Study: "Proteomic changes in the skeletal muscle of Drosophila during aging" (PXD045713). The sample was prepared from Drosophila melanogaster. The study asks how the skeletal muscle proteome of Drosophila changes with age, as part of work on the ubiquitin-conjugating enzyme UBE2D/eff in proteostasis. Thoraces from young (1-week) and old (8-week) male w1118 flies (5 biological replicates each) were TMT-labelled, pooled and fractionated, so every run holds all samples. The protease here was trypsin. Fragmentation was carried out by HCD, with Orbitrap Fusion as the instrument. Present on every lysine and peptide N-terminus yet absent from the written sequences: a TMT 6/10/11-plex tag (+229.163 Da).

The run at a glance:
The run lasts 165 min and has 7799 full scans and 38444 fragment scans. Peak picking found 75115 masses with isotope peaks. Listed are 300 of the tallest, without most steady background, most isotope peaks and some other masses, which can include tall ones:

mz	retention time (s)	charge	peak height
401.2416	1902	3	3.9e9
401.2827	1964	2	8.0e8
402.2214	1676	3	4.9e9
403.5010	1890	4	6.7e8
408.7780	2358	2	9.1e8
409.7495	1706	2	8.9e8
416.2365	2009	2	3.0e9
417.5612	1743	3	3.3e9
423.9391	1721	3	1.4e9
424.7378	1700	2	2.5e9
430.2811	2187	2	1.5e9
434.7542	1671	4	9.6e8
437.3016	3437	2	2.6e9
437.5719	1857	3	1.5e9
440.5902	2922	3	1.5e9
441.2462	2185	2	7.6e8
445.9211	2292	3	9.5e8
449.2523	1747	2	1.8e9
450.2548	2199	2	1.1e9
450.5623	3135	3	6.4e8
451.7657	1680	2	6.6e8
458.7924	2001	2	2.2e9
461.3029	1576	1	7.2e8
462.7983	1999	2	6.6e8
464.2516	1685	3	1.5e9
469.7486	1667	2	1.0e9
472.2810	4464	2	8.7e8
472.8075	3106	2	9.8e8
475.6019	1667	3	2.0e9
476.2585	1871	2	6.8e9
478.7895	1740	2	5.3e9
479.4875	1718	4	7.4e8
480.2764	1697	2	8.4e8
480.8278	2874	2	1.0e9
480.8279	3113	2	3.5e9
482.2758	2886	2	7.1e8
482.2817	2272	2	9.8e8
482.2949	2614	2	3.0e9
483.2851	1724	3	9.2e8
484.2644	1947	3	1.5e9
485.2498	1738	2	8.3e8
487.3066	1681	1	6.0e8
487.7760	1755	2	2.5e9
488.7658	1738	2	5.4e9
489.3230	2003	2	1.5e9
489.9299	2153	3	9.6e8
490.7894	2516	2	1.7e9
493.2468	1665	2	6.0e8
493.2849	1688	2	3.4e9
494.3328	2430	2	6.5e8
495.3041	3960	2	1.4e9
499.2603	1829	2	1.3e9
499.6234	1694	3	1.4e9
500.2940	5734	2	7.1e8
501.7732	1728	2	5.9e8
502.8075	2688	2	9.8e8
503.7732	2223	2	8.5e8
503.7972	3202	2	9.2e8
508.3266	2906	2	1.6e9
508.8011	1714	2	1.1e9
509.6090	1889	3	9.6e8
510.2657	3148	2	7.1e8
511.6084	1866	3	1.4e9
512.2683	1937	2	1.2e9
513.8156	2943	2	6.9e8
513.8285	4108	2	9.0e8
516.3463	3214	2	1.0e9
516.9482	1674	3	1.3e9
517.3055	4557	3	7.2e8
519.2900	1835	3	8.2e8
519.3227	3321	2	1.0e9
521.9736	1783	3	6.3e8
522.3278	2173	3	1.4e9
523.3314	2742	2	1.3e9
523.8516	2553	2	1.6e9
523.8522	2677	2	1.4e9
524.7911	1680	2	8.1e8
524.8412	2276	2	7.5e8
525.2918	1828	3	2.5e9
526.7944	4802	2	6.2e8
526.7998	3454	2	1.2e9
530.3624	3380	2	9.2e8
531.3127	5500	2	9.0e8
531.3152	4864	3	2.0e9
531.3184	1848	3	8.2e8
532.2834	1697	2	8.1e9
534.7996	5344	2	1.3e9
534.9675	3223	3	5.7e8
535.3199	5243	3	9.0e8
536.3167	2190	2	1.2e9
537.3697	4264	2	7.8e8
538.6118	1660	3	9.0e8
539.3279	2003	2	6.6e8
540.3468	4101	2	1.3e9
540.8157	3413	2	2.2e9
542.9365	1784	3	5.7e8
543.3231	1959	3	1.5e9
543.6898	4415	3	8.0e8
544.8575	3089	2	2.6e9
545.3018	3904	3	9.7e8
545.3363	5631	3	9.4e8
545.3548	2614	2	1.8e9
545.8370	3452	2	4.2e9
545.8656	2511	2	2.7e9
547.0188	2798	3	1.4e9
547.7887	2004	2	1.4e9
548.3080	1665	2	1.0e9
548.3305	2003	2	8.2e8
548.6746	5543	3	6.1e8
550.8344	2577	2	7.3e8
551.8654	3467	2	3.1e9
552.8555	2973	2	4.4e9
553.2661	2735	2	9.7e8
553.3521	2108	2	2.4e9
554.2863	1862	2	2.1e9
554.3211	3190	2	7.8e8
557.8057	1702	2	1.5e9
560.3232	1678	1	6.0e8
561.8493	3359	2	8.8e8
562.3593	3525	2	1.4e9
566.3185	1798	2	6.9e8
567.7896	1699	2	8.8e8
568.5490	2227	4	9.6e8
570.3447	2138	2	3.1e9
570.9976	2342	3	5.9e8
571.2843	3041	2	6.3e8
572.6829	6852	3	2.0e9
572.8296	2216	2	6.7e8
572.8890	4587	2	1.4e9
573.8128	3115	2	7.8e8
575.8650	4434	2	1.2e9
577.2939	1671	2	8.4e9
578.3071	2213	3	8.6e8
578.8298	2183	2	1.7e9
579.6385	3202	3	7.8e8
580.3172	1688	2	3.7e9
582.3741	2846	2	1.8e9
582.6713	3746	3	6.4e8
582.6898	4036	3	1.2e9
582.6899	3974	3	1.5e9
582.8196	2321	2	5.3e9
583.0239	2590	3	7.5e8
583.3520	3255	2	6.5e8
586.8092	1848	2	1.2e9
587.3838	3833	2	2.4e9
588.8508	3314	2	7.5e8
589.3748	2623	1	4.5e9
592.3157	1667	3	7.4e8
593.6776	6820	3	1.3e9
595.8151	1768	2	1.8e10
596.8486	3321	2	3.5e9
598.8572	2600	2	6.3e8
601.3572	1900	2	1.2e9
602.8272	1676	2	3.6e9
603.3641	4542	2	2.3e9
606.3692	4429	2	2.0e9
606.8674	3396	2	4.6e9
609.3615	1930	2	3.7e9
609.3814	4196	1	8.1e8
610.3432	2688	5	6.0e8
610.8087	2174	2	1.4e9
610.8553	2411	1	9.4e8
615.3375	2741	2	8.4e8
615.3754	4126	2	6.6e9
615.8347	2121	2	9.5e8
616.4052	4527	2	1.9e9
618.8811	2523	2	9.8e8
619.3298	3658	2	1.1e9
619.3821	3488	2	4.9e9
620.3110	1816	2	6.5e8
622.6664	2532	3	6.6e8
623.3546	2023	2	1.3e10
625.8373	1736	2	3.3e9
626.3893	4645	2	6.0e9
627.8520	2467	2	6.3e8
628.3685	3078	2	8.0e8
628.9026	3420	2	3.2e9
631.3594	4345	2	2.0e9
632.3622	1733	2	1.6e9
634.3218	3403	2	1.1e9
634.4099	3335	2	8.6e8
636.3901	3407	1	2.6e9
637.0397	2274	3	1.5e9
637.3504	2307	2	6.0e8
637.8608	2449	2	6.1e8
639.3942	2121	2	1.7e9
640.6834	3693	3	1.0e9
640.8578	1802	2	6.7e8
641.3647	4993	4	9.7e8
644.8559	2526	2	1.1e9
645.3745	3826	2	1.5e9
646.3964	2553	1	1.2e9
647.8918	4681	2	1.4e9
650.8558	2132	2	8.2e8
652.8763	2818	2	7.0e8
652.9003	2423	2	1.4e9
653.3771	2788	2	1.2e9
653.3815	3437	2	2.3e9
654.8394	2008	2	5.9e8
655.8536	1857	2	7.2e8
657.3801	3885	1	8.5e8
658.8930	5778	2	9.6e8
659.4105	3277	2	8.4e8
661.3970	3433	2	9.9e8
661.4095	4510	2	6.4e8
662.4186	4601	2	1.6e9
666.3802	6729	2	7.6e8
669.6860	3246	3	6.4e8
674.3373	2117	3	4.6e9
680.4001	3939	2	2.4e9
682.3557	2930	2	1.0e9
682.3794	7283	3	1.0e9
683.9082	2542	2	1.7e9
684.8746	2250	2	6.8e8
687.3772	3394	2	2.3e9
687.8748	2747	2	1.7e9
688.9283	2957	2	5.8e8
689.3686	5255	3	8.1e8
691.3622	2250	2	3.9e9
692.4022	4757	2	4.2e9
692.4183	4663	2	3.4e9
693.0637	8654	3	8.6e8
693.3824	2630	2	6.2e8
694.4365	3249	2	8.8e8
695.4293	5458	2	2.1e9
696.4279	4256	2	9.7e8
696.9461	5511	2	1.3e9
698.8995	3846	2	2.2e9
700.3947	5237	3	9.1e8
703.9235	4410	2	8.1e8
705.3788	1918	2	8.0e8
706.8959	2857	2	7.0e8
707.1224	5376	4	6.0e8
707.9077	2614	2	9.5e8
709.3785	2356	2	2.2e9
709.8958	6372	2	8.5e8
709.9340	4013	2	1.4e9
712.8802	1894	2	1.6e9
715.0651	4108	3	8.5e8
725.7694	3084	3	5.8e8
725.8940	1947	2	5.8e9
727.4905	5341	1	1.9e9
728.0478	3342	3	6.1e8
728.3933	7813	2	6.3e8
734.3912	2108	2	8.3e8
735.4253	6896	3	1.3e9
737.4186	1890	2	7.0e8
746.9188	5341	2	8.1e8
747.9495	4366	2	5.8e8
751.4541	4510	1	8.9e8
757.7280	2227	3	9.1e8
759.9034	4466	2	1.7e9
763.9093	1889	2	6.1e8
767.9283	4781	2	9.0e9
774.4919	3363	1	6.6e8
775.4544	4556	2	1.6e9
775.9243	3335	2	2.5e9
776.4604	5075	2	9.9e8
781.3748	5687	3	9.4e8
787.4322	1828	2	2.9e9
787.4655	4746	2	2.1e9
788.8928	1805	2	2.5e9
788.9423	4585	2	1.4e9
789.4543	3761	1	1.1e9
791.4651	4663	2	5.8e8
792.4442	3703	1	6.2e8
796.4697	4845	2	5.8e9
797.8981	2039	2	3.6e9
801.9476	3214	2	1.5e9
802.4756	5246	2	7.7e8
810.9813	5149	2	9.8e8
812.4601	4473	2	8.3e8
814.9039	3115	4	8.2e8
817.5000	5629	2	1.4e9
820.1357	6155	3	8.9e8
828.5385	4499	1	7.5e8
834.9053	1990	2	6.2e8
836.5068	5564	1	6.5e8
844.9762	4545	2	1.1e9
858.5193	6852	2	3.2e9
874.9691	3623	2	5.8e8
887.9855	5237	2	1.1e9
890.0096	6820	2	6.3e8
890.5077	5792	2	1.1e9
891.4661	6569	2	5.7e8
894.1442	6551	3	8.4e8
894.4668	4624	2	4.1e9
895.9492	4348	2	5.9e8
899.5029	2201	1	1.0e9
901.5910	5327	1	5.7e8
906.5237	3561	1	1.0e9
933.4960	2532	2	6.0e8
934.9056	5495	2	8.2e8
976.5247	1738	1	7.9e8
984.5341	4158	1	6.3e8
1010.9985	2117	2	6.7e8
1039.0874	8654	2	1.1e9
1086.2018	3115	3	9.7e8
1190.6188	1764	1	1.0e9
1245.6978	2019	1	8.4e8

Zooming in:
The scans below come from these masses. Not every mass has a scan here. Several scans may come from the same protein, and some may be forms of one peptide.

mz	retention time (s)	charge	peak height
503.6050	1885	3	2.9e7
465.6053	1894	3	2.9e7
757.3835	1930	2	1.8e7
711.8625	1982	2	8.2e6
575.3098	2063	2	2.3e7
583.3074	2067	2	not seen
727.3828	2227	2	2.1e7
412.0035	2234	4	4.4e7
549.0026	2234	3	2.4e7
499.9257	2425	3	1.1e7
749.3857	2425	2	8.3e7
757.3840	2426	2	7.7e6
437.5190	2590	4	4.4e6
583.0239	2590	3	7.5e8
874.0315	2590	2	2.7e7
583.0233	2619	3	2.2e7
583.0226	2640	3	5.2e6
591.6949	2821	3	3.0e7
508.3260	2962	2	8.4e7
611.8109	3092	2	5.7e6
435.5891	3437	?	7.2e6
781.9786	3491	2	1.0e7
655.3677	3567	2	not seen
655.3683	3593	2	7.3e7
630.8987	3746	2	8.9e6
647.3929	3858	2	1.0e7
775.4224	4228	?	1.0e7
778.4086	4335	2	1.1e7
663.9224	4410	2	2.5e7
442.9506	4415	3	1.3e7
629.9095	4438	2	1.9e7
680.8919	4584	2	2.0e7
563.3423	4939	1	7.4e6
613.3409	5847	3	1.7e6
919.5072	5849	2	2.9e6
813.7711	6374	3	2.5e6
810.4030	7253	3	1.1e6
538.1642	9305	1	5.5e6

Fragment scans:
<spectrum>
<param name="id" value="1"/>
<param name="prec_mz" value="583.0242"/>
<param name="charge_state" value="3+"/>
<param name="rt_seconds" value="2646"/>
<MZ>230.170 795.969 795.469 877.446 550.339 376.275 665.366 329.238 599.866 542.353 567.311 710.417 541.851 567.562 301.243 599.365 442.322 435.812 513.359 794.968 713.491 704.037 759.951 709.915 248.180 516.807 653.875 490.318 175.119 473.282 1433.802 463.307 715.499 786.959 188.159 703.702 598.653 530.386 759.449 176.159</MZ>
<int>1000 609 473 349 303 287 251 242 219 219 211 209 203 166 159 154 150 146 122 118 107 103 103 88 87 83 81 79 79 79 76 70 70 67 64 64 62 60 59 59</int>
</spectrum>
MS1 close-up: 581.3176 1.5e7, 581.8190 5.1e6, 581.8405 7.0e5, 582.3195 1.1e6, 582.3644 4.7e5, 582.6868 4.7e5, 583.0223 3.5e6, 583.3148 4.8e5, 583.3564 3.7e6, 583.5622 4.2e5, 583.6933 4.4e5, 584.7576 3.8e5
Peptide call: VLAKPDDSSK
Estimated probability: 0.99
From: Ankyrin 2, isoform U (Ank2, M9MRX4)
Labelled peaks: 376.275: y1, 463.307: y2, 550.339: y3, 665.366: y4, 877.446: y6, 709.915: y9^2, 329.238: b1, 442.322: b2, 513.359: b3, 435.812: b4^2, 541.851: b6^2, 599.365: b7^2, 301.243: a1, 230.170: intact tag, 542.353: b6^2 isotope, 599.866: b7^2 isotope

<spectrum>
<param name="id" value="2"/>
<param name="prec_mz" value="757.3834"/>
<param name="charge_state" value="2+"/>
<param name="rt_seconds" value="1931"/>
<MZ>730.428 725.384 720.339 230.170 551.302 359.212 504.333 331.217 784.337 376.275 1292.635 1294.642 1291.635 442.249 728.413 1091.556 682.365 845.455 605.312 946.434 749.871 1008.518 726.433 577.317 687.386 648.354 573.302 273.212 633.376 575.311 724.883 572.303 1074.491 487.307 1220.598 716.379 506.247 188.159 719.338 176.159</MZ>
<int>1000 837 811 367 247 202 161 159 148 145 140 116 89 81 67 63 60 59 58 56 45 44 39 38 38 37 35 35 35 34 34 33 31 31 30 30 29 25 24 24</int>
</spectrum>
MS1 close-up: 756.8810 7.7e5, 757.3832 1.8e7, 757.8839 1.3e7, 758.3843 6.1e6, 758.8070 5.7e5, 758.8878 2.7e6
Peptide call: EM(+15.99)YDPEQK
Estimated probability: 0.99
From: RE10908p (Dmel\CG8613, Q5BIA9)
Labelled peaks: 376.275: y1, 504.333: y2, 633.376: y3, 730.428: y4, 845.455: y5, 1008.518: y6, 359.212: b1, 506.247: b2, 784.337: b4, 487.307: y2-17, 1091.556: y7-64, 442.249: b2-64, 605.312: b3-64, 720.339: b4-64, 946.434: b6-64, 1074.491: b7-64, 331.217: a1, 725.384: precursor-64^2, 230.170: intact tag

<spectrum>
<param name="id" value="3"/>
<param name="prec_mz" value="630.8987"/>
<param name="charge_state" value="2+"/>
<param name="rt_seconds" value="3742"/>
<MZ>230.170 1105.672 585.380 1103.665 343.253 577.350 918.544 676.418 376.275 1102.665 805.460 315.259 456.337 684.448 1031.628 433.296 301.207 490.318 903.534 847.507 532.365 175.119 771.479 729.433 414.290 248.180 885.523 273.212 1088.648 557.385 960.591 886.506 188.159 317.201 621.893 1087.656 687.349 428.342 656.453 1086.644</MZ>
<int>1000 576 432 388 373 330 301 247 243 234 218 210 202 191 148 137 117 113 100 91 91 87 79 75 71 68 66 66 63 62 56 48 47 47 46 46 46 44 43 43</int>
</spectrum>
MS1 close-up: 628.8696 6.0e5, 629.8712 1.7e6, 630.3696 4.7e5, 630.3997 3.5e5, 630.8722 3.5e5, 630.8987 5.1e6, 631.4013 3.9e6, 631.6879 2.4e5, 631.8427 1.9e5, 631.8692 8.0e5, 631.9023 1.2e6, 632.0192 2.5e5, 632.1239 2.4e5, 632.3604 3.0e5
Peptide call: LLEVSNK
Estimated probability: 0.95
From: Fatty acid synthase (FASN2, M9PB21)
Labelled peaks: 376.275: y1, 490.318: y2, 577.350: y3, 676.418: y4, 805.460: y5, 918.544: y6, 343.253: b1, 456.337: b2, 585.380: b3, 684.448: b4, 771.479: b5, 885.523: b6, 315.259: a1, 428.342: a2, 557.385: a3, 656.453: a4, 621.893: precursor-18^2, 230.170: intact tag

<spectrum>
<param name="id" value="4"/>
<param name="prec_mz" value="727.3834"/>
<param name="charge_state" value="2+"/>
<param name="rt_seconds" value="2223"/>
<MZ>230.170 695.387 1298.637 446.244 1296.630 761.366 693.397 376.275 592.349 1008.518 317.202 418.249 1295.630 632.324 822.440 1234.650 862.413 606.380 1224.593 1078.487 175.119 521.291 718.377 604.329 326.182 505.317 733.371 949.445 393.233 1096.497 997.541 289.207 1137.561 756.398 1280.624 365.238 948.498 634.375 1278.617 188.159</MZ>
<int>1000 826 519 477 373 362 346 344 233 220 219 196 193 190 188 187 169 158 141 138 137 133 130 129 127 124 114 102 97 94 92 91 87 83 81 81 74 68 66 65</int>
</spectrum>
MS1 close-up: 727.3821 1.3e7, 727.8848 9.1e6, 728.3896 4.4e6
Peptide call: SEWETSEK
Estimated probability: 0.99
From: Ankyrin 2, isoform U (Ank2, M9MRX4)
Labelled peaks: 376.275: y1, 505.317: y2, 592.349: y3, 693.397: y4, 822.440: y5, 1008.518: y6, 1137.561: y7, 317.202: b1, 446.244: b2, 632.324: b3, 761.366: b4, 862.413: b5, 949.445: b6, 1078.487: b7, 289.207: a1, 418.249: a2, 604.329: a3, 733.371: a4, 718.377: precursor-18^2, 230.170: intact tag

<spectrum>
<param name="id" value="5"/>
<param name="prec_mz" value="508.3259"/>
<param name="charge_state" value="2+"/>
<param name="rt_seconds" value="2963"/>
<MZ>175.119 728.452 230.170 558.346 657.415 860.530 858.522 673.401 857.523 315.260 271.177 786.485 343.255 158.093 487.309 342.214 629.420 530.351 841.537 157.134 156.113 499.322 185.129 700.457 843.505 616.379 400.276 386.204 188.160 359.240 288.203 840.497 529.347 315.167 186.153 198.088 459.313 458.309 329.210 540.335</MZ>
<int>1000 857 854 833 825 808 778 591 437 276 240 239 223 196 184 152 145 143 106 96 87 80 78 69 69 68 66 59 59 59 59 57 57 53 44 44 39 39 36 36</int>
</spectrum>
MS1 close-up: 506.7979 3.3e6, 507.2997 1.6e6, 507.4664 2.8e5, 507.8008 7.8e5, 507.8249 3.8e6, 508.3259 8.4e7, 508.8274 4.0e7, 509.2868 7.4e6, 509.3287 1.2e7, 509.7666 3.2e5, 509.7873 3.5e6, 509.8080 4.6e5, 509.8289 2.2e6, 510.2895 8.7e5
Peptide call: IGSAVALR
Estimated probability: 0.99
From: C-terminal-binding protein (CtBP, O46036)
Labelled peaks: 175.119: y1, 288.203: y2, 359.240: y3, 458.309: y4, 529.347: y5, 616.379: y6, 673.401: y7, 343.255: b1, 400.276: b2, 487.309: b3, 558.346: b4, 657.415: b5, 728.452: b6, 841.537: b7, 158.093: y1-17, 271.177: y2-17, 342.214: y3-17, 540.335: b4-18, 315.260: a1, 459.313: a3, 530.351: a4, 629.420: a5, 700.457: a6, 499.322: precursor-18^2, 157.134: int(AL-28), 185.129: int(AL), 315.167: int(GSAV), 230.170: intact tag

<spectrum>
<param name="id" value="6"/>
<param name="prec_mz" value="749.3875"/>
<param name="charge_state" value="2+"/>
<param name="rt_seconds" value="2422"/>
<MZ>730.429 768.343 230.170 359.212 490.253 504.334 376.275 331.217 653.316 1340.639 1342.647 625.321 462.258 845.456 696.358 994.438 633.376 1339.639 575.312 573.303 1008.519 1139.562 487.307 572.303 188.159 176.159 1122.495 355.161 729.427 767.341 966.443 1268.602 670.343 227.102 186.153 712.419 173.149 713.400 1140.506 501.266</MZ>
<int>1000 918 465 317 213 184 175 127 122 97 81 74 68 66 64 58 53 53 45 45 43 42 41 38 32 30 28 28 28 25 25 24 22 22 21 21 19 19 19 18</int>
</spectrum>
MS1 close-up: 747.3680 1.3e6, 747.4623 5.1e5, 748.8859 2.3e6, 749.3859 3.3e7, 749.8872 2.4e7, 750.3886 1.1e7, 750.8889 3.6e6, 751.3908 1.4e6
Relative to scan 2, the neutral mass is about 15.99 Da lighter. Shared peaks include that scan's b1, y1, y2, y3, y4, y5 and y6. Moved by the same mass: scan 2's b2 to 490.253, b4 to 768.343.
Peptide call: EMYDPEQK
Estimated probability: 0.99
From: RE10908p (Dmel\CG8613, Q5BIA9)
Labelled peaks: 376.275: y1, 504.334: y2, 633.376: y3, 730.429: y4, 845.456: y5, 1008.519: y6, 1139.562: y7, 359.212: b1, 490.253: b2, 653.316: b3, 768.343: b4, 994.438: b6, 1122.495: b7, 487.307: y2-17, 712.419: y4-18, 713.400: y4-17, 331.217: a1, 462.258: a2, 625.321: a3, 966.443: a6, 227.102: int(PE), 355.161: int(PEQ), 230.170: intact tag

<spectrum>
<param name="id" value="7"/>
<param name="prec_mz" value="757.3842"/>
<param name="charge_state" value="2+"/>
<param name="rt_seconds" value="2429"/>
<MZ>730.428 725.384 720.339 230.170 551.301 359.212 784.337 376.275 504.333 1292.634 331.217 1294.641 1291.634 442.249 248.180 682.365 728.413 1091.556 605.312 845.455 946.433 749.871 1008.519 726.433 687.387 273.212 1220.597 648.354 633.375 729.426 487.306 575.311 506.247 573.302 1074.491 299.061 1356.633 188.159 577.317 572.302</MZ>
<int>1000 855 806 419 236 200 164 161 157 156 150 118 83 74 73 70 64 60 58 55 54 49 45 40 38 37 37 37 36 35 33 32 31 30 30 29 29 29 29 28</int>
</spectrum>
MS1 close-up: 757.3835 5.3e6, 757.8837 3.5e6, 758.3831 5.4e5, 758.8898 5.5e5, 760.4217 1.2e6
The same precursor as scan 2, but 8 min later. Recurring here: scan 2's b2, b4, y1, y2, y3, y4, y5 and y6.
Peptide call: EM(+15.99)YDPEQK
Estimated probability: 0.99
From: RE10908p (Dmel\CG8613, Q5BIA9)
Labelled peaks: 376.275: y1, 504.333: y2, 633.375: y3, 730.428: y4, 845.455: y5, 1008.519: y6, 359.212: b1, 506.247: b2, 784.337: b4, 487.306: y2-17, 1091.556: y7-64, 442.249: b2-64, 605.312: b3-64, 720.339: b4-64, 946.433: b6-64, 1074.491: b7-64, 331.217: a1, 725.384: precursor-64^2, 230.170: intact tag

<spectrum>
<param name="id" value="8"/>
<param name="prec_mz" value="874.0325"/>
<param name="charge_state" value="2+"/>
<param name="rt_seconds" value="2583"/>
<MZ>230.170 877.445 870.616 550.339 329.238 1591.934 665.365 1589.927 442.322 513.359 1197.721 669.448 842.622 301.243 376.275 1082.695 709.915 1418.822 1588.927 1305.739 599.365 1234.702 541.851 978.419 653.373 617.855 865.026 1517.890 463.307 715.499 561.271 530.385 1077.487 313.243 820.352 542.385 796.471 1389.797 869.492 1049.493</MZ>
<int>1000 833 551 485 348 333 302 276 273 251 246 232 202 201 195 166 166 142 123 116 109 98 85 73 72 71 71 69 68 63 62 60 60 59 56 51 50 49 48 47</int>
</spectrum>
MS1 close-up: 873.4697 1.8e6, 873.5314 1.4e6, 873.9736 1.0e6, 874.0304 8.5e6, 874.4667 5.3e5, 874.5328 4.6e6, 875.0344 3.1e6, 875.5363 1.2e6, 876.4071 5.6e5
Same neutral mass as scan 1, at another charge. Recurring here: that scan's b6^2, b7^2, y1, y2, y3, y4, y6 and y9^2.
Peptide call: VLAKPDDSSK
Estimated probability: 0.99
From: Ankyrin 2, isoform U (Ank2, M9MRX4)
Labelled peaks: 376.275: y1, 463.307: y2, 550.339: y3, 665.365: y4, 877.445: y6, 1234.702: y7, 617.855: y7^2, 1305.739: y8, 653.373: y8^2, 1418.822: y9, 709.915: y9^2, 329.238: b1, 442.322: b2, 513.359: b3, 870.616: b4, 1082.695: b6, 541.851: b6^2, 1197.721: b7, 599.365: b7^2, 301.243: a1, 842.622: a4, 865.026: precursor-18^2, 542.385: int(LAK), 230.170: intact tag

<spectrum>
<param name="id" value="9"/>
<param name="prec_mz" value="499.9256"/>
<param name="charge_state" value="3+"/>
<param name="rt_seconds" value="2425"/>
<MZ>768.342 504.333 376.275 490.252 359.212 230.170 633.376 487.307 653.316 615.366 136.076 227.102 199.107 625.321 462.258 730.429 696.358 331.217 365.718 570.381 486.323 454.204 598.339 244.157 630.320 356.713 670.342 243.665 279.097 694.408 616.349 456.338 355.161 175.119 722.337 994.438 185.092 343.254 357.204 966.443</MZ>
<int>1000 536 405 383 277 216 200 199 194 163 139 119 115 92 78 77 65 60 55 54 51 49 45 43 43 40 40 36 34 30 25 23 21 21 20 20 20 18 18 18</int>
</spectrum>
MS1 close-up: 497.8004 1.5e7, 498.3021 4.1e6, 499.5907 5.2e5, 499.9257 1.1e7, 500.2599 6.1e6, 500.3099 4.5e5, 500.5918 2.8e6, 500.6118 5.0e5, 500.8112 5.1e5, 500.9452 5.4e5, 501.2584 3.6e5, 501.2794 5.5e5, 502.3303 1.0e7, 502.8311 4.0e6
The same neutral mass as scan 6, in a different charge state and at about the same time. Shared peaks include scan 6's b2, b3, b4, b6, y1, y2, y3 and y4.
Peptide call: EMYDPEQK
Estimated probability: 0.99
From: RE10908p (Dmel\CG8613, Q5BIA9)
Labelled peaks: 376.275: y1, 504.333: y2, 633.376: y3, 730.429: y4, 365.718: y4^2, 359.212: b1, 490.252: b2, 653.316: b3, 768.342: b4, 994.438: b6, 486.323: y2-18, 487.307: y2-17, 244.157: y2-17^2, 615.366: y3-18, 616.349: y3-17, 356.713: y4-18^2, 357.204: y4-17^2, 331.217: a1, 462.258: a2, 625.321: a3, 966.443: a6, 199.107: int(PE-28), 227.102: int(PE), 279.097: int(YD), 355.161: int(PEQ), 136.076: Y immonium, 230.170: intact tag

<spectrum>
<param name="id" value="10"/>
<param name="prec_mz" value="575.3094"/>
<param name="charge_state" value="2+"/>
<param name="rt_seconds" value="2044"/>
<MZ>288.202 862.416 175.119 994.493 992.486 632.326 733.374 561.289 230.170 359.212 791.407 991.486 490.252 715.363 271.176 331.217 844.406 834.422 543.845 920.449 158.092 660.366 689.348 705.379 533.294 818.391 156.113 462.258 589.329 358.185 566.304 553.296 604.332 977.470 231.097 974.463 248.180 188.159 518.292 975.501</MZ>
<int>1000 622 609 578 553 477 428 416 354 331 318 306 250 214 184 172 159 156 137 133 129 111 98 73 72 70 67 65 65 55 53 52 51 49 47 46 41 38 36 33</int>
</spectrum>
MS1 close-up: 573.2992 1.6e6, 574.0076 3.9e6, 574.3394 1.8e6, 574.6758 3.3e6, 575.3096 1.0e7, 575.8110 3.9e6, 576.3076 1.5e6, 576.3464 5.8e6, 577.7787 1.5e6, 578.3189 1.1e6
Peptide call: EMAATEIR
Estimated probability: 0.99
From: C-terminal-binding protein (CtBP, O46036)
Labelled peaks: 175.119: y1, 288.202: y2, 518.292: y4, 589.329: y5, 660.366: y6, 791.407: y7, 359.212: b1, 490.252: b2, 561.289: b3, 632.326: b4, 733.374: b5, 862.416: b6, 975.501: b7, 158.092: y1-17, 271.176: y2-17, 715.363: b5-18, 844.406: b6-18, 331.217: a1, 462.258: a2, 533.294: a3, 604.332: a4, 705.379: a5, 834.422: a6, 566.304: precursor-18^2, 231.097: int(TE), 230.170: intact tag

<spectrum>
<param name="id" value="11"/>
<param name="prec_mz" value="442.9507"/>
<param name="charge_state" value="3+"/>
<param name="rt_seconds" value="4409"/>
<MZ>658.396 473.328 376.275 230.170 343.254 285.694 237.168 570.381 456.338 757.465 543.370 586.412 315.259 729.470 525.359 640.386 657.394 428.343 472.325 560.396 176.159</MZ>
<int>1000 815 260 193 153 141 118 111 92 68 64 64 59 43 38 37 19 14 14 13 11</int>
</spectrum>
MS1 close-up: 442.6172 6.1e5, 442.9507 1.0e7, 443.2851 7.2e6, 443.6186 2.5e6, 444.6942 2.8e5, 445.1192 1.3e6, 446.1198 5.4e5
Peptide call: LLSDVPPK
Estimated probability: 0.99
From: BcDNA.GH08312 (Sap-r, Q9Y125)
Labelled peaks: 376.275: y1, 473.328: y2, 237.168: y2^2, 570.381: y3, 285.694: y3^2, 343.254: b1, 456.338: b2, 543.370: b3, 658.396: b4, 757.465: b5, 525.359: b3-18, 640.386: b4-18, 315.259: a1, 428.343: a2, 729.470: a5, 230.170: intact tag

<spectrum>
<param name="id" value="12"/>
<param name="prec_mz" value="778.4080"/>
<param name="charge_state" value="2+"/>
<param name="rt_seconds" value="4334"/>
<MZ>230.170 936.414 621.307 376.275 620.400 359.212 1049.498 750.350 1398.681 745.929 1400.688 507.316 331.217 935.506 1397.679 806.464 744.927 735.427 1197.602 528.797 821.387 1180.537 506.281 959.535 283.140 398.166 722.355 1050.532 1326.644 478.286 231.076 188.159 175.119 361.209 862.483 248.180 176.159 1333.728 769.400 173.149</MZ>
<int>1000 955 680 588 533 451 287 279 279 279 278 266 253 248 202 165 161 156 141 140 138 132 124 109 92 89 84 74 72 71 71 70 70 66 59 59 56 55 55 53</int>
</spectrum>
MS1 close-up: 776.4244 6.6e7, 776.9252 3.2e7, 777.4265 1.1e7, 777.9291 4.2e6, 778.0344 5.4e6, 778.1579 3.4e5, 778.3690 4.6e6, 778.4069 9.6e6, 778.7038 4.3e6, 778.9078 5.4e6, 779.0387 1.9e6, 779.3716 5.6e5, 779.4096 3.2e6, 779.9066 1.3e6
Peptide call: EFDEADLMK
Estimated probability: 0.99
From: Ankyrin 2, isoform U (Ank2, M9MRX4)
Labelled peaks: 376.275: y1, 507.316: y2, 620.400: y3, 735.427: y4, 806.464: y5, 935.506: y6, 1050.532: y7, 1197.602: y8, 359.212: b1, 506.281: b2, 621.307: b3, 750.350: b4, 821.387: b5, 936.414: b6, 1049.498: b7, 1180.537: b8, 331.217: a1, 478.286: a2, 722.355: a4, 769.400: precursor-18^2, 230.170: intact tag

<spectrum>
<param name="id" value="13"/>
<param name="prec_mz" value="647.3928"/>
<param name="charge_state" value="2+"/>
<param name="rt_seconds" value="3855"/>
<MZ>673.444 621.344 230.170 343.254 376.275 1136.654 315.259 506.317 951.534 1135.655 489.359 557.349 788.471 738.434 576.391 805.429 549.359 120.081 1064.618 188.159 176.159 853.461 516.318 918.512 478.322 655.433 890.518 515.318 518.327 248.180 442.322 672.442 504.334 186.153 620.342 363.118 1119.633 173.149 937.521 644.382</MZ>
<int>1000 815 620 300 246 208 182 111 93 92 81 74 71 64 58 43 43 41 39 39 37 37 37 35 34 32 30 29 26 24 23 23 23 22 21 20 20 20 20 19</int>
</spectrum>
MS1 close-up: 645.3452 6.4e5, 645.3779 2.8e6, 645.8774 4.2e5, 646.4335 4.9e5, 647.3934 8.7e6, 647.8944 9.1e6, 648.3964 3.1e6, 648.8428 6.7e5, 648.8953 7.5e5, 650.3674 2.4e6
Peptide call: LYDPSLK
Estimated probability: 0.50
Could also be: IYDPSLK [0.50]
Mass alone cannot separate the I and L versions.
From: Regeneration, isoform B (rgn, M9PFV8)
Labelled peaks under the best match: 376.275: y1, 489.359: y2, 576.391: y3, 673.444: y4, 788.471: y5, 951.534: y6, 343.254: b1, 506.317: b2, 621.344: b3, 805.429: b5, 918.512: b6, 655.433: y4-18, 315.259: a1, 478.322: a2, 890.518: a6, 230.170: intact tag

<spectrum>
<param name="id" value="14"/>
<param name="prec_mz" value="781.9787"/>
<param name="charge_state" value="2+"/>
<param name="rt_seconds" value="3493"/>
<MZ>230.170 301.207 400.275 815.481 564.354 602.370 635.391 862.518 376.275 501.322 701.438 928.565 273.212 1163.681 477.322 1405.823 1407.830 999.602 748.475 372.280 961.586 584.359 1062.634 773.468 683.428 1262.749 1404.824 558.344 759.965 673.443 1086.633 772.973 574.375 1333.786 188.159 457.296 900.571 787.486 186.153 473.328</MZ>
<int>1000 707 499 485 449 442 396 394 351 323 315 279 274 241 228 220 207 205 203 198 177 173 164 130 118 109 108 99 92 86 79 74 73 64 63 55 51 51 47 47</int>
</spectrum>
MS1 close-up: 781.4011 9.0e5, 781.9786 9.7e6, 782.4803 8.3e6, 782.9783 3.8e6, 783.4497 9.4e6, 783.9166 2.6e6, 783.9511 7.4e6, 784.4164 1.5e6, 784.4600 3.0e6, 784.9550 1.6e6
Peptide call: AVTTVNLASTK
Estimated probability: 0.99
From: ADP-ribosylation factor GTPase-activating protein 1 (ArfGAP1, O18358)
Labelled peaks: 376.275: y1, 477.322: y2, 564.354: y3, 635.391: y4, 748.475: y5, 862.518: y6, 961.586: y7, 1062.634: y8, 1163.681: y9, 1262.749: y10, 301.207: b1, 400.275: b2, 501.322: b3, 602.370: b4, 701.438: b5, 815.481: b6, 928.565: b7, 999.602: b8, 1086.633: b9, 584.359: b4-18, 683.428: b5-18, 273.212: a1, 372.280: a2, 473.328: a3, 574.375: a4, 673.443: a5, 787.486: a6, 900.571: a7, 772.973: precursor-18^2, 773.468: precursor-17^2, 230.170: intact tag

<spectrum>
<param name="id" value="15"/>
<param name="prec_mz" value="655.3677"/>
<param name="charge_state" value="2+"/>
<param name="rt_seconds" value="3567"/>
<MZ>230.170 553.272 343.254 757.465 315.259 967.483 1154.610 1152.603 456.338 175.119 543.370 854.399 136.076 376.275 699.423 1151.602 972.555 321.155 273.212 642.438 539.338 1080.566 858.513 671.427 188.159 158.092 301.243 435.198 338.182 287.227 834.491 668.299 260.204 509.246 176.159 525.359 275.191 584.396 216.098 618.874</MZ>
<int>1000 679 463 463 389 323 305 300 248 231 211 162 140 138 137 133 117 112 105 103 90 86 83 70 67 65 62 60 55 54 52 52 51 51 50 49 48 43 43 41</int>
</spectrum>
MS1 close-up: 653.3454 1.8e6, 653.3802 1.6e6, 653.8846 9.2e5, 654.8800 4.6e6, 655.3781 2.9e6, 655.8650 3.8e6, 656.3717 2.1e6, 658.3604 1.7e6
Peptide call: ILSVDTNYR
Estimated probability: 0.99
From: Arylalkylamine N-acetyltransferase 1 (speck, Q94521)
Labelled peaks: 175.119: y1, 338.182: y2, 553.272: y4, 668.299: y5, 854.399: y7, 967.483: y8, 343.254: b1, 456.338: b2, 543.370: b3, 642.438: b4, 757.465: b5, 858.513: b6, 972.555: b7, 158.092: y1-17, 321.155: y2-17, 435.198: y3-17, 525.359: b3-18, 315.259: a1, 216.098: int(TN), 136.076: Y immonium, 230.170: intact tag

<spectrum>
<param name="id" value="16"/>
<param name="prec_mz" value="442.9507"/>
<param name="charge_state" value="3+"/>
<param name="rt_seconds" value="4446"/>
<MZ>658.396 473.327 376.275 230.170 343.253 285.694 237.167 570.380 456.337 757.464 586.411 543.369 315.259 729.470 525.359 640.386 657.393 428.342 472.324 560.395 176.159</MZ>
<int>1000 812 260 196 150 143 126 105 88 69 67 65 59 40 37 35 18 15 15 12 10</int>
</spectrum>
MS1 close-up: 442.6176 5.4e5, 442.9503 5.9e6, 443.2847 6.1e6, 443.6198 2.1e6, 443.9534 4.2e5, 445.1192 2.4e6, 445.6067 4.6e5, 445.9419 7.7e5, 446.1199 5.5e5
Same precursor as scan 11. Recurring here: scan 11's b3, b4, b5, y1, y2, y2^2, y3 and y3^2.
Peptide call: LLSDVPPK
Estimated probability: 0.99
From: BcDNA.GH08312 (Sap-r, Q9Y125)
Labelled peaks: 376.275: y1, 473.327: y2, 237.167: y2^2, 570.380: y3, 285.694: y3^2, 343.253: b1, 456.337: b2, 543.369: b3, 658.396: b4, 757.464: b5, 525.359: b3-18, 640.386: b4-18, 315.259: a1, 428.342: a2, 729.470: a5, 230.170: intact tag

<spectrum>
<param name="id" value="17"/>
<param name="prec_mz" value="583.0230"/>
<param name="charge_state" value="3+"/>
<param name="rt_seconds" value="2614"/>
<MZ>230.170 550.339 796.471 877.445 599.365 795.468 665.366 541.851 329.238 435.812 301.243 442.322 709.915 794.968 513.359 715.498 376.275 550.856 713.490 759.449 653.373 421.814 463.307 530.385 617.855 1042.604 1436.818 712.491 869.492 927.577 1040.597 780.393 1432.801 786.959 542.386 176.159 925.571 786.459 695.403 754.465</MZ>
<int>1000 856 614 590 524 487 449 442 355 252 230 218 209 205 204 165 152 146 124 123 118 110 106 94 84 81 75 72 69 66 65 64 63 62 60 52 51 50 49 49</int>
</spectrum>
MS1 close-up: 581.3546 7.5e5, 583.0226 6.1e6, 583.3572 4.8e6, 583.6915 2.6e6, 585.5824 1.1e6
The same neutral mass as scan 8, at another charge. Shared peaks include scan 8's y1, y2, y3, y4, y6, y7^2, y8^2 and y9^2.
Peptide call: VLAKPDDSSK
Estimated probability: 0.99
From: Ankyrin 2, isoform U (Ank2, M9MRX4)
Labelled peaks: 376.275: y1, 463.307: y2, 550.339: y3, 665.366: y4, 780.393: y5, 877.445: y6, 617.855: y7^2, 653.373: y8^2, 709.915: y9^2, 329.238: b1, 442.322: b2, 513.359: b3, 435.812: b4^2, 541.851: b6^2, 599.365: b7^2, 301.243: a1, 542.386: int(LAK), 230.170: intact tag

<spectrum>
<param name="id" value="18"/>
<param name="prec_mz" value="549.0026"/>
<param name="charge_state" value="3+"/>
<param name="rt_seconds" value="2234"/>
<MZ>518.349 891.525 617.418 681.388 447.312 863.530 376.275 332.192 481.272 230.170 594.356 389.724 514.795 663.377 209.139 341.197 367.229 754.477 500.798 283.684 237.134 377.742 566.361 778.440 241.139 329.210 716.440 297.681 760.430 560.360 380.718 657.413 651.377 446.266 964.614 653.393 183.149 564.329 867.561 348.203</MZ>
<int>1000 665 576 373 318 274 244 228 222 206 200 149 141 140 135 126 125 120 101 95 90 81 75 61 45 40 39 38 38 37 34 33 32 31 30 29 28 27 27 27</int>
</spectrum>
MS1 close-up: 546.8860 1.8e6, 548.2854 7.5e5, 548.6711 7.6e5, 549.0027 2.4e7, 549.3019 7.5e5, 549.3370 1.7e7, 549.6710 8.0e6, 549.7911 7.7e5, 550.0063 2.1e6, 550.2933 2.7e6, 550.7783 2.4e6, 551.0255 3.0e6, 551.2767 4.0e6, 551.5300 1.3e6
Peptide call: HNISPLHVAAK
Estimated probability: 0.99
From: Ankyrin 2, isoform U (Ank2, M9MRX4)
Labelled peaks: 376.275: y1, 447.312: y2, 518.349: y3, 617.418: y4, 754.477: y5, 377.742: y5^2, 867.561: y6, 964.614: y7, 367.229: b1, 481.272: b2, 241.139: b2^2, 594.356: b3, 297.681: b3^2, 681.388: b4, 341.197: b4^2, 778.440: b5, 389.724: b5^2, 891.525: b6, 446.266: b6^2, 514.795: b7^2, 564.329: b8^2, 663.377: b4-18, 332.192: b4-18^2, 760.430: b5-18, 380.718: b5-18^2, 566.361: a3, 653.393: a4, 863.530: a6, 209.139: int(HV-28), 237.134: int(HV), 348.203: int(PLH), 230.170: intact tag

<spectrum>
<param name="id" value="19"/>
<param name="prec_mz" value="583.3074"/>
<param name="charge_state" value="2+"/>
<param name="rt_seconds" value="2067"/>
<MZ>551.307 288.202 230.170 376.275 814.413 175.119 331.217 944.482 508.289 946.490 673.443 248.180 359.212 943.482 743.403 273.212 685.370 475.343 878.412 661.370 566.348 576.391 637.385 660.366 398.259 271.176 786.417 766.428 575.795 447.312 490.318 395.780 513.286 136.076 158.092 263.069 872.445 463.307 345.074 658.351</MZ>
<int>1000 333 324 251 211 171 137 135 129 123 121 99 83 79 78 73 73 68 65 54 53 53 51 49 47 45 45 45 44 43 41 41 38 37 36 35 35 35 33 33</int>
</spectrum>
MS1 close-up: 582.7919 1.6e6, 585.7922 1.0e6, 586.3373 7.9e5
Compared with scan 10, this peptide measures about 16.00 Da heavier. The peaks in common include scan 10's b1, y1, y2 and y6. Moved by the same mass: scan 10's b6 to 878.412.
Peptide call: EM(+15.99)AATEIR
Estimated probability: 0.99
From: C-terminal-binding protein (CtBP, O46036)
Labelled peaks: 175.119: y1, 288.202: y2, 660.366: y6, 359.212: b1, 878.412: b6, 158.092: y1-17, 271.176: y2-17, 743.403: y7-64, 513.286: b3-64, 685.370: b5-64, 814.413: b6-64, 331.217: a1, 551.307: precursor-64^2, 230.170: intact tag

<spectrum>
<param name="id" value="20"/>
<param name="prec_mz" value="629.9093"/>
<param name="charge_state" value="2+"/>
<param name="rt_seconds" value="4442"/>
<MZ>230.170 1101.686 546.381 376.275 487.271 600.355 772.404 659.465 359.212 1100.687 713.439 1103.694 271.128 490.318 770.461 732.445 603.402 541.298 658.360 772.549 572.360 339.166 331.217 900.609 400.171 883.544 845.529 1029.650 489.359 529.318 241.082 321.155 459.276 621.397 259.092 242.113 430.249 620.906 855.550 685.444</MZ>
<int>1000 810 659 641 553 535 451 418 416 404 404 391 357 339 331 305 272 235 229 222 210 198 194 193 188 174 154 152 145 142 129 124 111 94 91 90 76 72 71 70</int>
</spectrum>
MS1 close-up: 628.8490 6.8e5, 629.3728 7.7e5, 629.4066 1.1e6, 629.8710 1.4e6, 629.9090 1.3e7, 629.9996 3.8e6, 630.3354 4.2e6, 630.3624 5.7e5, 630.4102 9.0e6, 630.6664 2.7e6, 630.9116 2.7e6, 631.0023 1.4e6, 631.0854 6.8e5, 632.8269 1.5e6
Peptide call: EQLLGLK
Estimated probability: 0.99
From: Protein ecdysoneless (ecd, Q9W032)
Labelled peaks: 376.275: y1, 489.359: y2, 546.381: y3, 659.465: y4, 772.549: y5, 900.609: y6, 359.212: b1, 487.271: b2, 600.355: b3, 713.439: b4, 770.461: b5, 883.544: b6, 331.217: a1, 459.276: a2, 572.360: a3, 685.444: a4, 855.550: a6, 620.906: precursor-18^2, 621.397: precursor-17^2, 230.170: intact tag

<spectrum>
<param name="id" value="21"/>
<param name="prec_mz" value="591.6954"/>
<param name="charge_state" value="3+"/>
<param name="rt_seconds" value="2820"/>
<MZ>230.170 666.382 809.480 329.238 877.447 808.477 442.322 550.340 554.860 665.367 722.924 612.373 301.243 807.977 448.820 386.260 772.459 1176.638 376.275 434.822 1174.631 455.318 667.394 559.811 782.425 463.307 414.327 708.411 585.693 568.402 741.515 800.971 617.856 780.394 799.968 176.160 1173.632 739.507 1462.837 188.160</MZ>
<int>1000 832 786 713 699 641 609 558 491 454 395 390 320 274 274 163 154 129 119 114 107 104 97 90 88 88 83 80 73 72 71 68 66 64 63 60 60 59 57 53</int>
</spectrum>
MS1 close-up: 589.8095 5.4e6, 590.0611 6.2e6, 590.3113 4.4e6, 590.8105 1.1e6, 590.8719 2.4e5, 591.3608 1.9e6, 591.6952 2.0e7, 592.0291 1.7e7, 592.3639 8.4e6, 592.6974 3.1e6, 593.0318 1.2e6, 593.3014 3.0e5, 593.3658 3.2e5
Peptide call: VLPKPDDSSK
Estimated probability: 0.99
From: Ankyrin 2, isoform U (Ank2, M9MRX4)
Labelled peaks: 376.275: y1, 463.307: y2, 550.340: y3, 665.367: y4, 780.394: y5, 877.447: y6, 617.856: y7^2, 666.382: y8^2, 722.924: y9^2, 329.238: b1, 442.322: b2, 448.820: b4^2, 554.860: b6^2, 612.373: b7^2, 301.243: a1, 414.327: a2, 585.693: precursor-18^3, 455.318: int(PK), 568.402: int(LPK), 667.394: int(PKPD), 782.425: int(PKPDD), 230.170: intact tag

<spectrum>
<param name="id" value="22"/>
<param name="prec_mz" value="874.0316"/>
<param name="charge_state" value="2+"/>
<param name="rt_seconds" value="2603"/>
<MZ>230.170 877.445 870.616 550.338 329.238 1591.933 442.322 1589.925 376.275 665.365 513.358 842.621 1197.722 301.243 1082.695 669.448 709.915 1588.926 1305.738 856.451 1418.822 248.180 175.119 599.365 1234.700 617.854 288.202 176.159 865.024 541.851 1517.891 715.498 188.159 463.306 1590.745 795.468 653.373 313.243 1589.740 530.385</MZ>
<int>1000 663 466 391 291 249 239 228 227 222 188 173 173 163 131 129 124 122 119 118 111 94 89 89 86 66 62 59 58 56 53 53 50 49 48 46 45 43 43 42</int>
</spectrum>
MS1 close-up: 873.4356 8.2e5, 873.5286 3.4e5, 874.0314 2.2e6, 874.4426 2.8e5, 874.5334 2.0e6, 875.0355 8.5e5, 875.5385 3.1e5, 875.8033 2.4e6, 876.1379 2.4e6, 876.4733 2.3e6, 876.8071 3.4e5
The same neutral mass as scan 17, at another charge and at about the same time. Recurring here: that scan's y1, y2, y3, y4, y6, y7^2, y8^2 and y9^2.
Peptide call: VLAKPDDSSK
Estimated probability: 0.99
From: Ankyrin 2, isoform U (Ank2, M9MRX4)
Labelled peaks: 376.275: y1, 463.306: y2, 550.338: y3, 665.365: y4, 877.445: y6, 1234.700: y7, 617.854: y7^2, 1305.738: y8, 653.373: y8^2, 1418.822: y9, 709.915: y9^2, 329.238: b1, 442.322: b2, 513.358: b3, 870.616: b4, 1082.695: b6, 541.851: b6^2, 1197.722: b7, 599.365: b7^2, 301.243: a1, 842.621: a4, 865.024: precursor-18^2, 230.170: intact tag

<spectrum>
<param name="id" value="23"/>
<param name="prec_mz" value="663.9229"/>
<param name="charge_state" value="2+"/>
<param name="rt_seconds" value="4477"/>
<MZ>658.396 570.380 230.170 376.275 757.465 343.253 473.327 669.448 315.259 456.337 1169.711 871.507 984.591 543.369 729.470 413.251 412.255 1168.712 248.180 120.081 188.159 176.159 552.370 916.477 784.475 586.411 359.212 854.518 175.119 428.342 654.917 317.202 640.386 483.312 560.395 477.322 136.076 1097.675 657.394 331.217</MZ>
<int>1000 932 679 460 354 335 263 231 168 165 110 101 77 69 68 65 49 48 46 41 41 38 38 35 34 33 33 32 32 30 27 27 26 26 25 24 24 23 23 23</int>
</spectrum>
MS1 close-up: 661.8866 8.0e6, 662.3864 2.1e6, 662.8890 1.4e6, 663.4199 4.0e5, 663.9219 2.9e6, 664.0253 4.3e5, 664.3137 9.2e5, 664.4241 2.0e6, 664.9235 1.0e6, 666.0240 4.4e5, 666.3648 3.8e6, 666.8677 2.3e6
The same neutral mass as scan 11, at another charge. Recurring here: scan 11's b1, b2, b3, b4, b5, y1, y2 and y3.
Peptide call: LLSDVPPK
Estimated probability: 0.99
From: BcDNA.GH08312 (Sap-r, Q9Y125)
Labelled peaks: 376.275: y1, 473.327: y2, 570.380: y3, 669.448: y4, 784.475: y5, 871.507: y6, 984.591: y7, 343.253: b1, 456.337: b2, 543.369: b3, 658.396: b4, 757.465: b5, 854.518: b6, 552.370: y3-18, 640.386: b4-18, 315.259: a1, 428.342: a2, 729.470: a5, 654.917: precursor-18^2, 230.170: intact tag

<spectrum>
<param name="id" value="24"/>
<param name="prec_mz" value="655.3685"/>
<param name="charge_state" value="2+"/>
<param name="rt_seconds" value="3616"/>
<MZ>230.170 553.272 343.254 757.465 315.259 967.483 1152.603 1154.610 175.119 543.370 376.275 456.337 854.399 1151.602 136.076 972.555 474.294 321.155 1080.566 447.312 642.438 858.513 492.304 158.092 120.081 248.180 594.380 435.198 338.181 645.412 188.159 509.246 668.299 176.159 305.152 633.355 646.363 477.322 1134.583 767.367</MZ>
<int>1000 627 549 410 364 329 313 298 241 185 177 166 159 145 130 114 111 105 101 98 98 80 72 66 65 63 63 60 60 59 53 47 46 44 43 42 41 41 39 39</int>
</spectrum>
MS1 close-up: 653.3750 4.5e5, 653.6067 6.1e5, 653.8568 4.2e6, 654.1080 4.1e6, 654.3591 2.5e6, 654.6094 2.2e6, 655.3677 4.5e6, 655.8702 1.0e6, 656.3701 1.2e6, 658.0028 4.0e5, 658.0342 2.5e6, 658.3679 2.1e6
The same precursor as scan 15. Shared peaks include scan 15's b6, b7, y1, y2, y4, y5, y7 and y8.
Peptide call: ILSVDTNYR
Estimated probability: 0.99
From: Arylalkylamine N-acetyltransferase 1 (speck, Q94521)
Labelled peaks: 175.119: y1, 338.181: y2, 553.272: y4, 668.299: y5, 767.367: y6, 854.399: y7, 967.483: y8, 343.254: b1, 456.337: b2, 543.370: b3, 642.438: b4, 757.465: b5, 858.513: b6, 972.555: b7, 158.092: y1-17, 321.155: y2-17, 435.198: y3-17, 315.259: a1, 646.363: precursor-18^2, 136.076: Y immonium, 230.170: intact tag

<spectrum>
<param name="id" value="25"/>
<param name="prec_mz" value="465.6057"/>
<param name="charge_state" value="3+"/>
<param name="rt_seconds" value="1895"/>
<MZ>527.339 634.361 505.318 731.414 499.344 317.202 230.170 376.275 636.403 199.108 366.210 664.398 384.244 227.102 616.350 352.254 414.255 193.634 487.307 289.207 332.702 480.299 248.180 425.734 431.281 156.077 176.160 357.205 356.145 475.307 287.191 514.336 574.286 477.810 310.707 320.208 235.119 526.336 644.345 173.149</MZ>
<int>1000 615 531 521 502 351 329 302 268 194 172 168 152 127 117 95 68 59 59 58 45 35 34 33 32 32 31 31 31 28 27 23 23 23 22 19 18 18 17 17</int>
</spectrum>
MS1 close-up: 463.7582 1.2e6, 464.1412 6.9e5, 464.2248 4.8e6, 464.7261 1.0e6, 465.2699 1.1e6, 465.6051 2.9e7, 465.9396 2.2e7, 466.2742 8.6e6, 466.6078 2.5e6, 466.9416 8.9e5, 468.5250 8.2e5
Peptide call: SPLHPEEK
Estimated probability: 0.99
From: Ankyrin 2, isoform U (Ank2, M9MRX4)
Labelled peaks: 376.275: y1, 505.318: y2, 634.361: y3, 731.414: y4, 366.210: y4^2, 317.202: b1, 414.255: b2, 527.339: b3, 664.398: b4, 332.702: b4^2, 487.307: y2-18, 616.350: y3-18, 357.205: y4-18^2, 425.734: y5-18^2, 289.207: a1, 499.344: a3, 636.403: a4, 199.108: int(PE-28), 227.102: int(PE), 235.119: int(HP), 356.145: int(PEE), 230.170: intact tag

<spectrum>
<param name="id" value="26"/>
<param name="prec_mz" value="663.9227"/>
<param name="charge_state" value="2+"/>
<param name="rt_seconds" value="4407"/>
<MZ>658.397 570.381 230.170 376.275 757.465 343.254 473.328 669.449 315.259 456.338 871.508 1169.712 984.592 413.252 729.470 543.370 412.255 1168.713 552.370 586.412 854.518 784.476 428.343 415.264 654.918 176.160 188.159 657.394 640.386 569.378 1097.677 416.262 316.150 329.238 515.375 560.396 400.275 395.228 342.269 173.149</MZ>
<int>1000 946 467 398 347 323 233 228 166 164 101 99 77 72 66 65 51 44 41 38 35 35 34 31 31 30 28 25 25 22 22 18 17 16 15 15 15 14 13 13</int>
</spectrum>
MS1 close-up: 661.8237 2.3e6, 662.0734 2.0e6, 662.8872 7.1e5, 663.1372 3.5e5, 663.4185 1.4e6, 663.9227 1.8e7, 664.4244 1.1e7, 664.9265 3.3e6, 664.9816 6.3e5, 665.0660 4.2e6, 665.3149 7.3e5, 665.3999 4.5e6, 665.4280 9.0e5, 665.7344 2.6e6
Same precursor as scan 23. The peaks in common include that scan's b6, y1, y2, y3, y4, y5, y6 and y7.
Peptide call: LLSDVPPK
Estimated probability: 0.99
From: BcDNA.GH08312 (Sap-r, Q9Y125)
Labelled peaks: 376.275: y1, 473.328: y2, 570.381: y3, 669.449: y4, 784.476: y5, 871.508: y6, 984.592: y7, 343.254: b1, 456.338: b2, 543.370: b3, 658.397: b4, 757.465: b5, 854.518: b6, 552.370: y3-18, 640.386: b4-18, 315.259: a1, 428.343: a2, 515.375: a3, 729.470: a5, 654.918: precursor-18^2, 316.150: int(LSD), 230.170: intact tag

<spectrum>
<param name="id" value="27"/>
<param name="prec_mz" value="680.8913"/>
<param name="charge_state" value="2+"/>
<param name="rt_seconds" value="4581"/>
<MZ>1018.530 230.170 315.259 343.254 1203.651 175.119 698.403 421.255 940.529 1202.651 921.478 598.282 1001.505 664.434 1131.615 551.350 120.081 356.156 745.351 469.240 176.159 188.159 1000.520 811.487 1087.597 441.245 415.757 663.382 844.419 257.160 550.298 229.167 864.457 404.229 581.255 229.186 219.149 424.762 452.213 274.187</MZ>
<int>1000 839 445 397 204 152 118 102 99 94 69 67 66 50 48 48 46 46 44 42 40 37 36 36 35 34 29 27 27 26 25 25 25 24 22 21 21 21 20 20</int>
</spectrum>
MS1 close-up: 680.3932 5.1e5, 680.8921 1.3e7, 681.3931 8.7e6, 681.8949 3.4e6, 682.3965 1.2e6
Peptide call: IPGSNLEFVR
Estimated probability: 0.99
From: Protein ecdysoneless (ecd, Q9W032)
Labelled peaks: 175.119: y1, 274.187: y2, 421.255: y3, 550.298: y4, 663.382: y5, 864.457: y7, 921.478: y8, 1018.530: y9, 343.254: b1, 698.403: b5, 811.487: b6, 940.529: b7, 1087.597: b8, 257.160: y2-17, 404.229: y3-17, 1000.520: y9-18, 1001.505: y9-17, 315.259: a1, 356.156: int(PGSN), 469.240: int(PGSNL), 598.282: int(PGSNLE), 120.081: F immonium, 230.170: intact tag

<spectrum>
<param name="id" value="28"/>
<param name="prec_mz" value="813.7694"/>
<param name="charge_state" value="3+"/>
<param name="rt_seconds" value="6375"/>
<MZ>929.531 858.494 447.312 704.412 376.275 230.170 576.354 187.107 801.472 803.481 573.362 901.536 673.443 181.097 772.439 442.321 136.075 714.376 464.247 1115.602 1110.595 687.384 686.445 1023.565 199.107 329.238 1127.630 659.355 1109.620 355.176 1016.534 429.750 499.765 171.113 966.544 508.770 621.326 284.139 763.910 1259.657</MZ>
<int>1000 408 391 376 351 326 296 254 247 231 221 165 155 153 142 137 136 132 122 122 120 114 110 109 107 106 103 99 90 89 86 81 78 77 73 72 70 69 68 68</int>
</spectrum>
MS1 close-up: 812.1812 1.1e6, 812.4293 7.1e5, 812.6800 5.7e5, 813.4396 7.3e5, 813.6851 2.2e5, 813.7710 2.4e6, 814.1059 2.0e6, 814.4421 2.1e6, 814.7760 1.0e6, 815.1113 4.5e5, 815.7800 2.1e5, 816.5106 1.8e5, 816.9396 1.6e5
Peptide call: VIMLDGAPTMASGYVQEAK
Estimated probability: 0.99
From: Fatty acid synthase (FASN2, M9PB21)
Labelled peaks: 376.275: y1, 447.312: y2, 576.354: y3, 704.412: y4, 803.481: y5, 966.544: y6, 1023.565: y7, 1110.595: y8, 329.238: b1, 442.321: b2, 573.362: b3, 686.445: b4, 801.472: b5, 858.494: b6, 929.531: b7, 1127.630: b9, 687.384: y4-17, 1109.620: b9-18, 901.536: a7, 171.113: int(PT-28), 181.097: int(PT-18), 199.107: int(PT), 136.075: Y immonium, 230.170: intact tag

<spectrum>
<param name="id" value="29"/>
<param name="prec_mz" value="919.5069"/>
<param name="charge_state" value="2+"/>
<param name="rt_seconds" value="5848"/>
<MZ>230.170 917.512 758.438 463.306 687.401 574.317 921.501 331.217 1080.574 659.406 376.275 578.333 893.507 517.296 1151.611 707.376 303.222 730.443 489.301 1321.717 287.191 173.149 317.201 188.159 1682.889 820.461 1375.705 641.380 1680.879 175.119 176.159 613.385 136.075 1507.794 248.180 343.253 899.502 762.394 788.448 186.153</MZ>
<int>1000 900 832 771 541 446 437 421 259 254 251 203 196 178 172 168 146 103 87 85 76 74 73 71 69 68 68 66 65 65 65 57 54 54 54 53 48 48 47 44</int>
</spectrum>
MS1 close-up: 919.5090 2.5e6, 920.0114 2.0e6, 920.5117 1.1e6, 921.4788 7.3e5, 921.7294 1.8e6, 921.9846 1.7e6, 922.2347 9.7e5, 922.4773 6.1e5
Peptide call: TWGLAYPLEDSK
Estimated probability: 0.99
From: Ankyrin 2, isoform U (Ank2, M9MRX4)
Labelled peaks: 376.275: y1, 463.306: y2, 578.333: y3, 707.376: y4, 820.461: y5, 917.512: y6, 1080.574: y7, 1151.611: y8, 1321.717: y10, 1507.794: y11, 331.217: b1, 517.296: b2, 574.317: b3, 687.401: b4, 758.438: b5, 921.501: b6, 1375.705: b10, 899.502: y6-18, 303.222: a1, 489.301: a2, 659.406: a4, 730.443: a5, 893.507: a6, 136.075: Y immonium, 230.170: intact tag

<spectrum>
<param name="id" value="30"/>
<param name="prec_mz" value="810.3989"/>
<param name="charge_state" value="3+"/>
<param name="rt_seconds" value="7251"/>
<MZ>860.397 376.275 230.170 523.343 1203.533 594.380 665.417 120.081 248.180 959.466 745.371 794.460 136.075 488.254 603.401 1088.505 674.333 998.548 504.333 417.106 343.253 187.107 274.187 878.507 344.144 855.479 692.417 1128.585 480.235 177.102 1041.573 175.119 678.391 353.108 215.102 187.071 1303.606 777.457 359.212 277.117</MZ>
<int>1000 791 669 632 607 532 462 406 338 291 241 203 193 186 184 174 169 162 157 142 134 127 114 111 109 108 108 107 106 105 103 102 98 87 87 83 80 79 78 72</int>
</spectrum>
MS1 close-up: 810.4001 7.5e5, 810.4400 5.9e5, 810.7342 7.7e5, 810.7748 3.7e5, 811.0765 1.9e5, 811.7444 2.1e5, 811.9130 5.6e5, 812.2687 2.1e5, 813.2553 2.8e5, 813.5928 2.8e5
Peptide call: EEWADVEDVEGFEAAFK
Estimated probability: 0.99
From: LD28380p (anon-WO0140519.52, Q8SWW4)
Labelled peaks: 376.275: y1, 523.343: y2, 594.380: y3, 665.417: y4, 794.460: y5, 998.548: y7, 359.212: b1, 488.254: b2, 674.333: b3, 745.371: b4, 860.397: b5, 959.466: b6, 1088.505: b7, 1203.533: b8, 187.071: int(AD), 187.107: int(DV-28), 215.102: int(DV), 277.117: int(FE), 344.144: int(DVE), 120.081: F immonium, 230.170: intact tag

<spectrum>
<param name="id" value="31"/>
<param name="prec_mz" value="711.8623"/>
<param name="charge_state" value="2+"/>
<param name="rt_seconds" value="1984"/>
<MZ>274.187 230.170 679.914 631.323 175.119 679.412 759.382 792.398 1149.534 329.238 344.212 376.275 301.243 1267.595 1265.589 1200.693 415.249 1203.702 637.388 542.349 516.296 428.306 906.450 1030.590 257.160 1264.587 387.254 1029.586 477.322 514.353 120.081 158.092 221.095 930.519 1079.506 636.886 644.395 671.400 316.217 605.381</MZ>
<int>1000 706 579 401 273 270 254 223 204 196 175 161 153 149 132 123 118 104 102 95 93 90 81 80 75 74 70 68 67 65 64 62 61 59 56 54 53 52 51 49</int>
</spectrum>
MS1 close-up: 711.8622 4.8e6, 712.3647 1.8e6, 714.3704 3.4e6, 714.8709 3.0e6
Peptide call: NATDQFQDVR
Estimated probability: 0.99
From: Potassium voltage-gated channel protein Shab (Shab, P17970)
Labelled peaks: 175.119: y1, 274.187: y2, 792.398: y6, 1079.506: y9, 344.212: b1, 415.249: b2, 516.296: b3, 631.323: b4, 759.382: b5, 906.450: b6, 1149.534: b8, 158.092: y1-17, 257.160: y2-17, 316.217: a1, 387.254: a2, 120.081: F immonium, 230.170: intact tag

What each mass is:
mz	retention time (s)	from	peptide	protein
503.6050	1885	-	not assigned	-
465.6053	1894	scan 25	SPLHPEEK	Ank2
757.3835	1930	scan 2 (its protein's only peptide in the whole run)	EM(+15.99)YDPEQK	RE10908p (Q5BIA9) (rests on one peptide)
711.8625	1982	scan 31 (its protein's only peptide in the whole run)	NATDQFQDVR	Shab (rests on one peptide)
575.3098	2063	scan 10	EMAATEIR	CtBP
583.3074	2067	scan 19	EM(+15.99)AATEIR	CtBP
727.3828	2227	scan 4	SEWETSEK	Ank2
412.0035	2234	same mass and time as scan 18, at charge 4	HNISPLHVAAK	Ank2
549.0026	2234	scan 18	HNISPLHVAAK	Ank2
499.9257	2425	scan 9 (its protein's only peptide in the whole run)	EMYDPEQK	RE10908p (Q5BIA9) (rests on one peptide)
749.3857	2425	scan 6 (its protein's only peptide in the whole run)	EMYDPEQK	RE10908p (Q5BIA9) (rests on one peptide)
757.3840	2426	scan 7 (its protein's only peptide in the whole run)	EM(+15.99)YDPEQK	RE10908p (Q5BIA9) (rests on one peptide)
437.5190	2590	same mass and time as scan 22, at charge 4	VLAKPDDSSK	Ank2
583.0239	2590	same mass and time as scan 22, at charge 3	VLAKPDDSSK	Ank2
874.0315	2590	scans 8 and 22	VLAKPDDSSK	Ank2
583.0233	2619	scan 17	VLAKPDDSSK	Ank2
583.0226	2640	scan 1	VLAKPDDSSK	Ank2
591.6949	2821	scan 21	VLPKPDDSSK	Ank2
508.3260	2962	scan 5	IGSAVALR	CtBP
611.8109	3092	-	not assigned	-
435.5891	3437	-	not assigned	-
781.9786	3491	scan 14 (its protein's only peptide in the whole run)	AVTTVNLASTK	ArfGAP1 (rests on one peptide)
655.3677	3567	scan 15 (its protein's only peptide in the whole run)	ILSVDTNYR	speck (rests on one peptide)
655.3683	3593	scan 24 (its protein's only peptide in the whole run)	ILSVDTNYR	speck (rests on one peptide)
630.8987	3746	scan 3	LLEVSNK	FASN2
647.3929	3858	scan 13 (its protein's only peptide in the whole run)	LYDPSLK (I or L uncertain)	rgn (rests on one peptide)
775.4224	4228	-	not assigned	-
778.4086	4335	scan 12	EFDEADLMK	Ank2
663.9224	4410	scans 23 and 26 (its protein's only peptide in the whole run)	LLSDVPPK	Sap-r (rests on one peptide)
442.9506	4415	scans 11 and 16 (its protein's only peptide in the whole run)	LLSDVPPK	Sap-r (rests on one peptide)
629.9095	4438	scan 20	EQLLGLK	ecd
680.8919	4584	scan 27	IPGSNLEFVR	ecd
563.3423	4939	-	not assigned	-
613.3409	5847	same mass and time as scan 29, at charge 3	TWGLAYPLEDSK	Ank2
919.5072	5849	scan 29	TWGLAYPLEDSK	Ank2
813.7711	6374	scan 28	VIMLDGAPTMASGYVQEAK	FASN2
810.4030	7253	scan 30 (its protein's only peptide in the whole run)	EEWADVEDVEGFEAAFK	LD28380p (Q8SWW4) (rests on one peptide)
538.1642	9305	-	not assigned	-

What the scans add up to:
- Scans 1, 4, 8, 12, 17, 18, 21, 22, 25 and 29: 7 peptides of Ankyrin 2, isoform U (Ank2, M9MRX4). These scans cover residues 237-247, 1507-1515, 3087-3094, 3424-3433, 5820-5829, 12243-12250 and 12670-12681 of its 13559 residues.
- Scans 3 and 28: 2 peptides of Fatty acid synthase (FASN2, M9PB21). These scans cover residues 1861-1867 and 2247-2265 of its 2410 residues.
- Scans 5, 10 and 19: 2 peptides of C-terminal-binding protein (CtBP, O46036). These scans cover residues 185-192 and 329-336 of its 476 residues.
- Scans 20 and 27: 2 peptides of Protein ecdysoneless (ecd, Q9W032). These scans cover residues 4-13 and 321-327 of its 684 residues.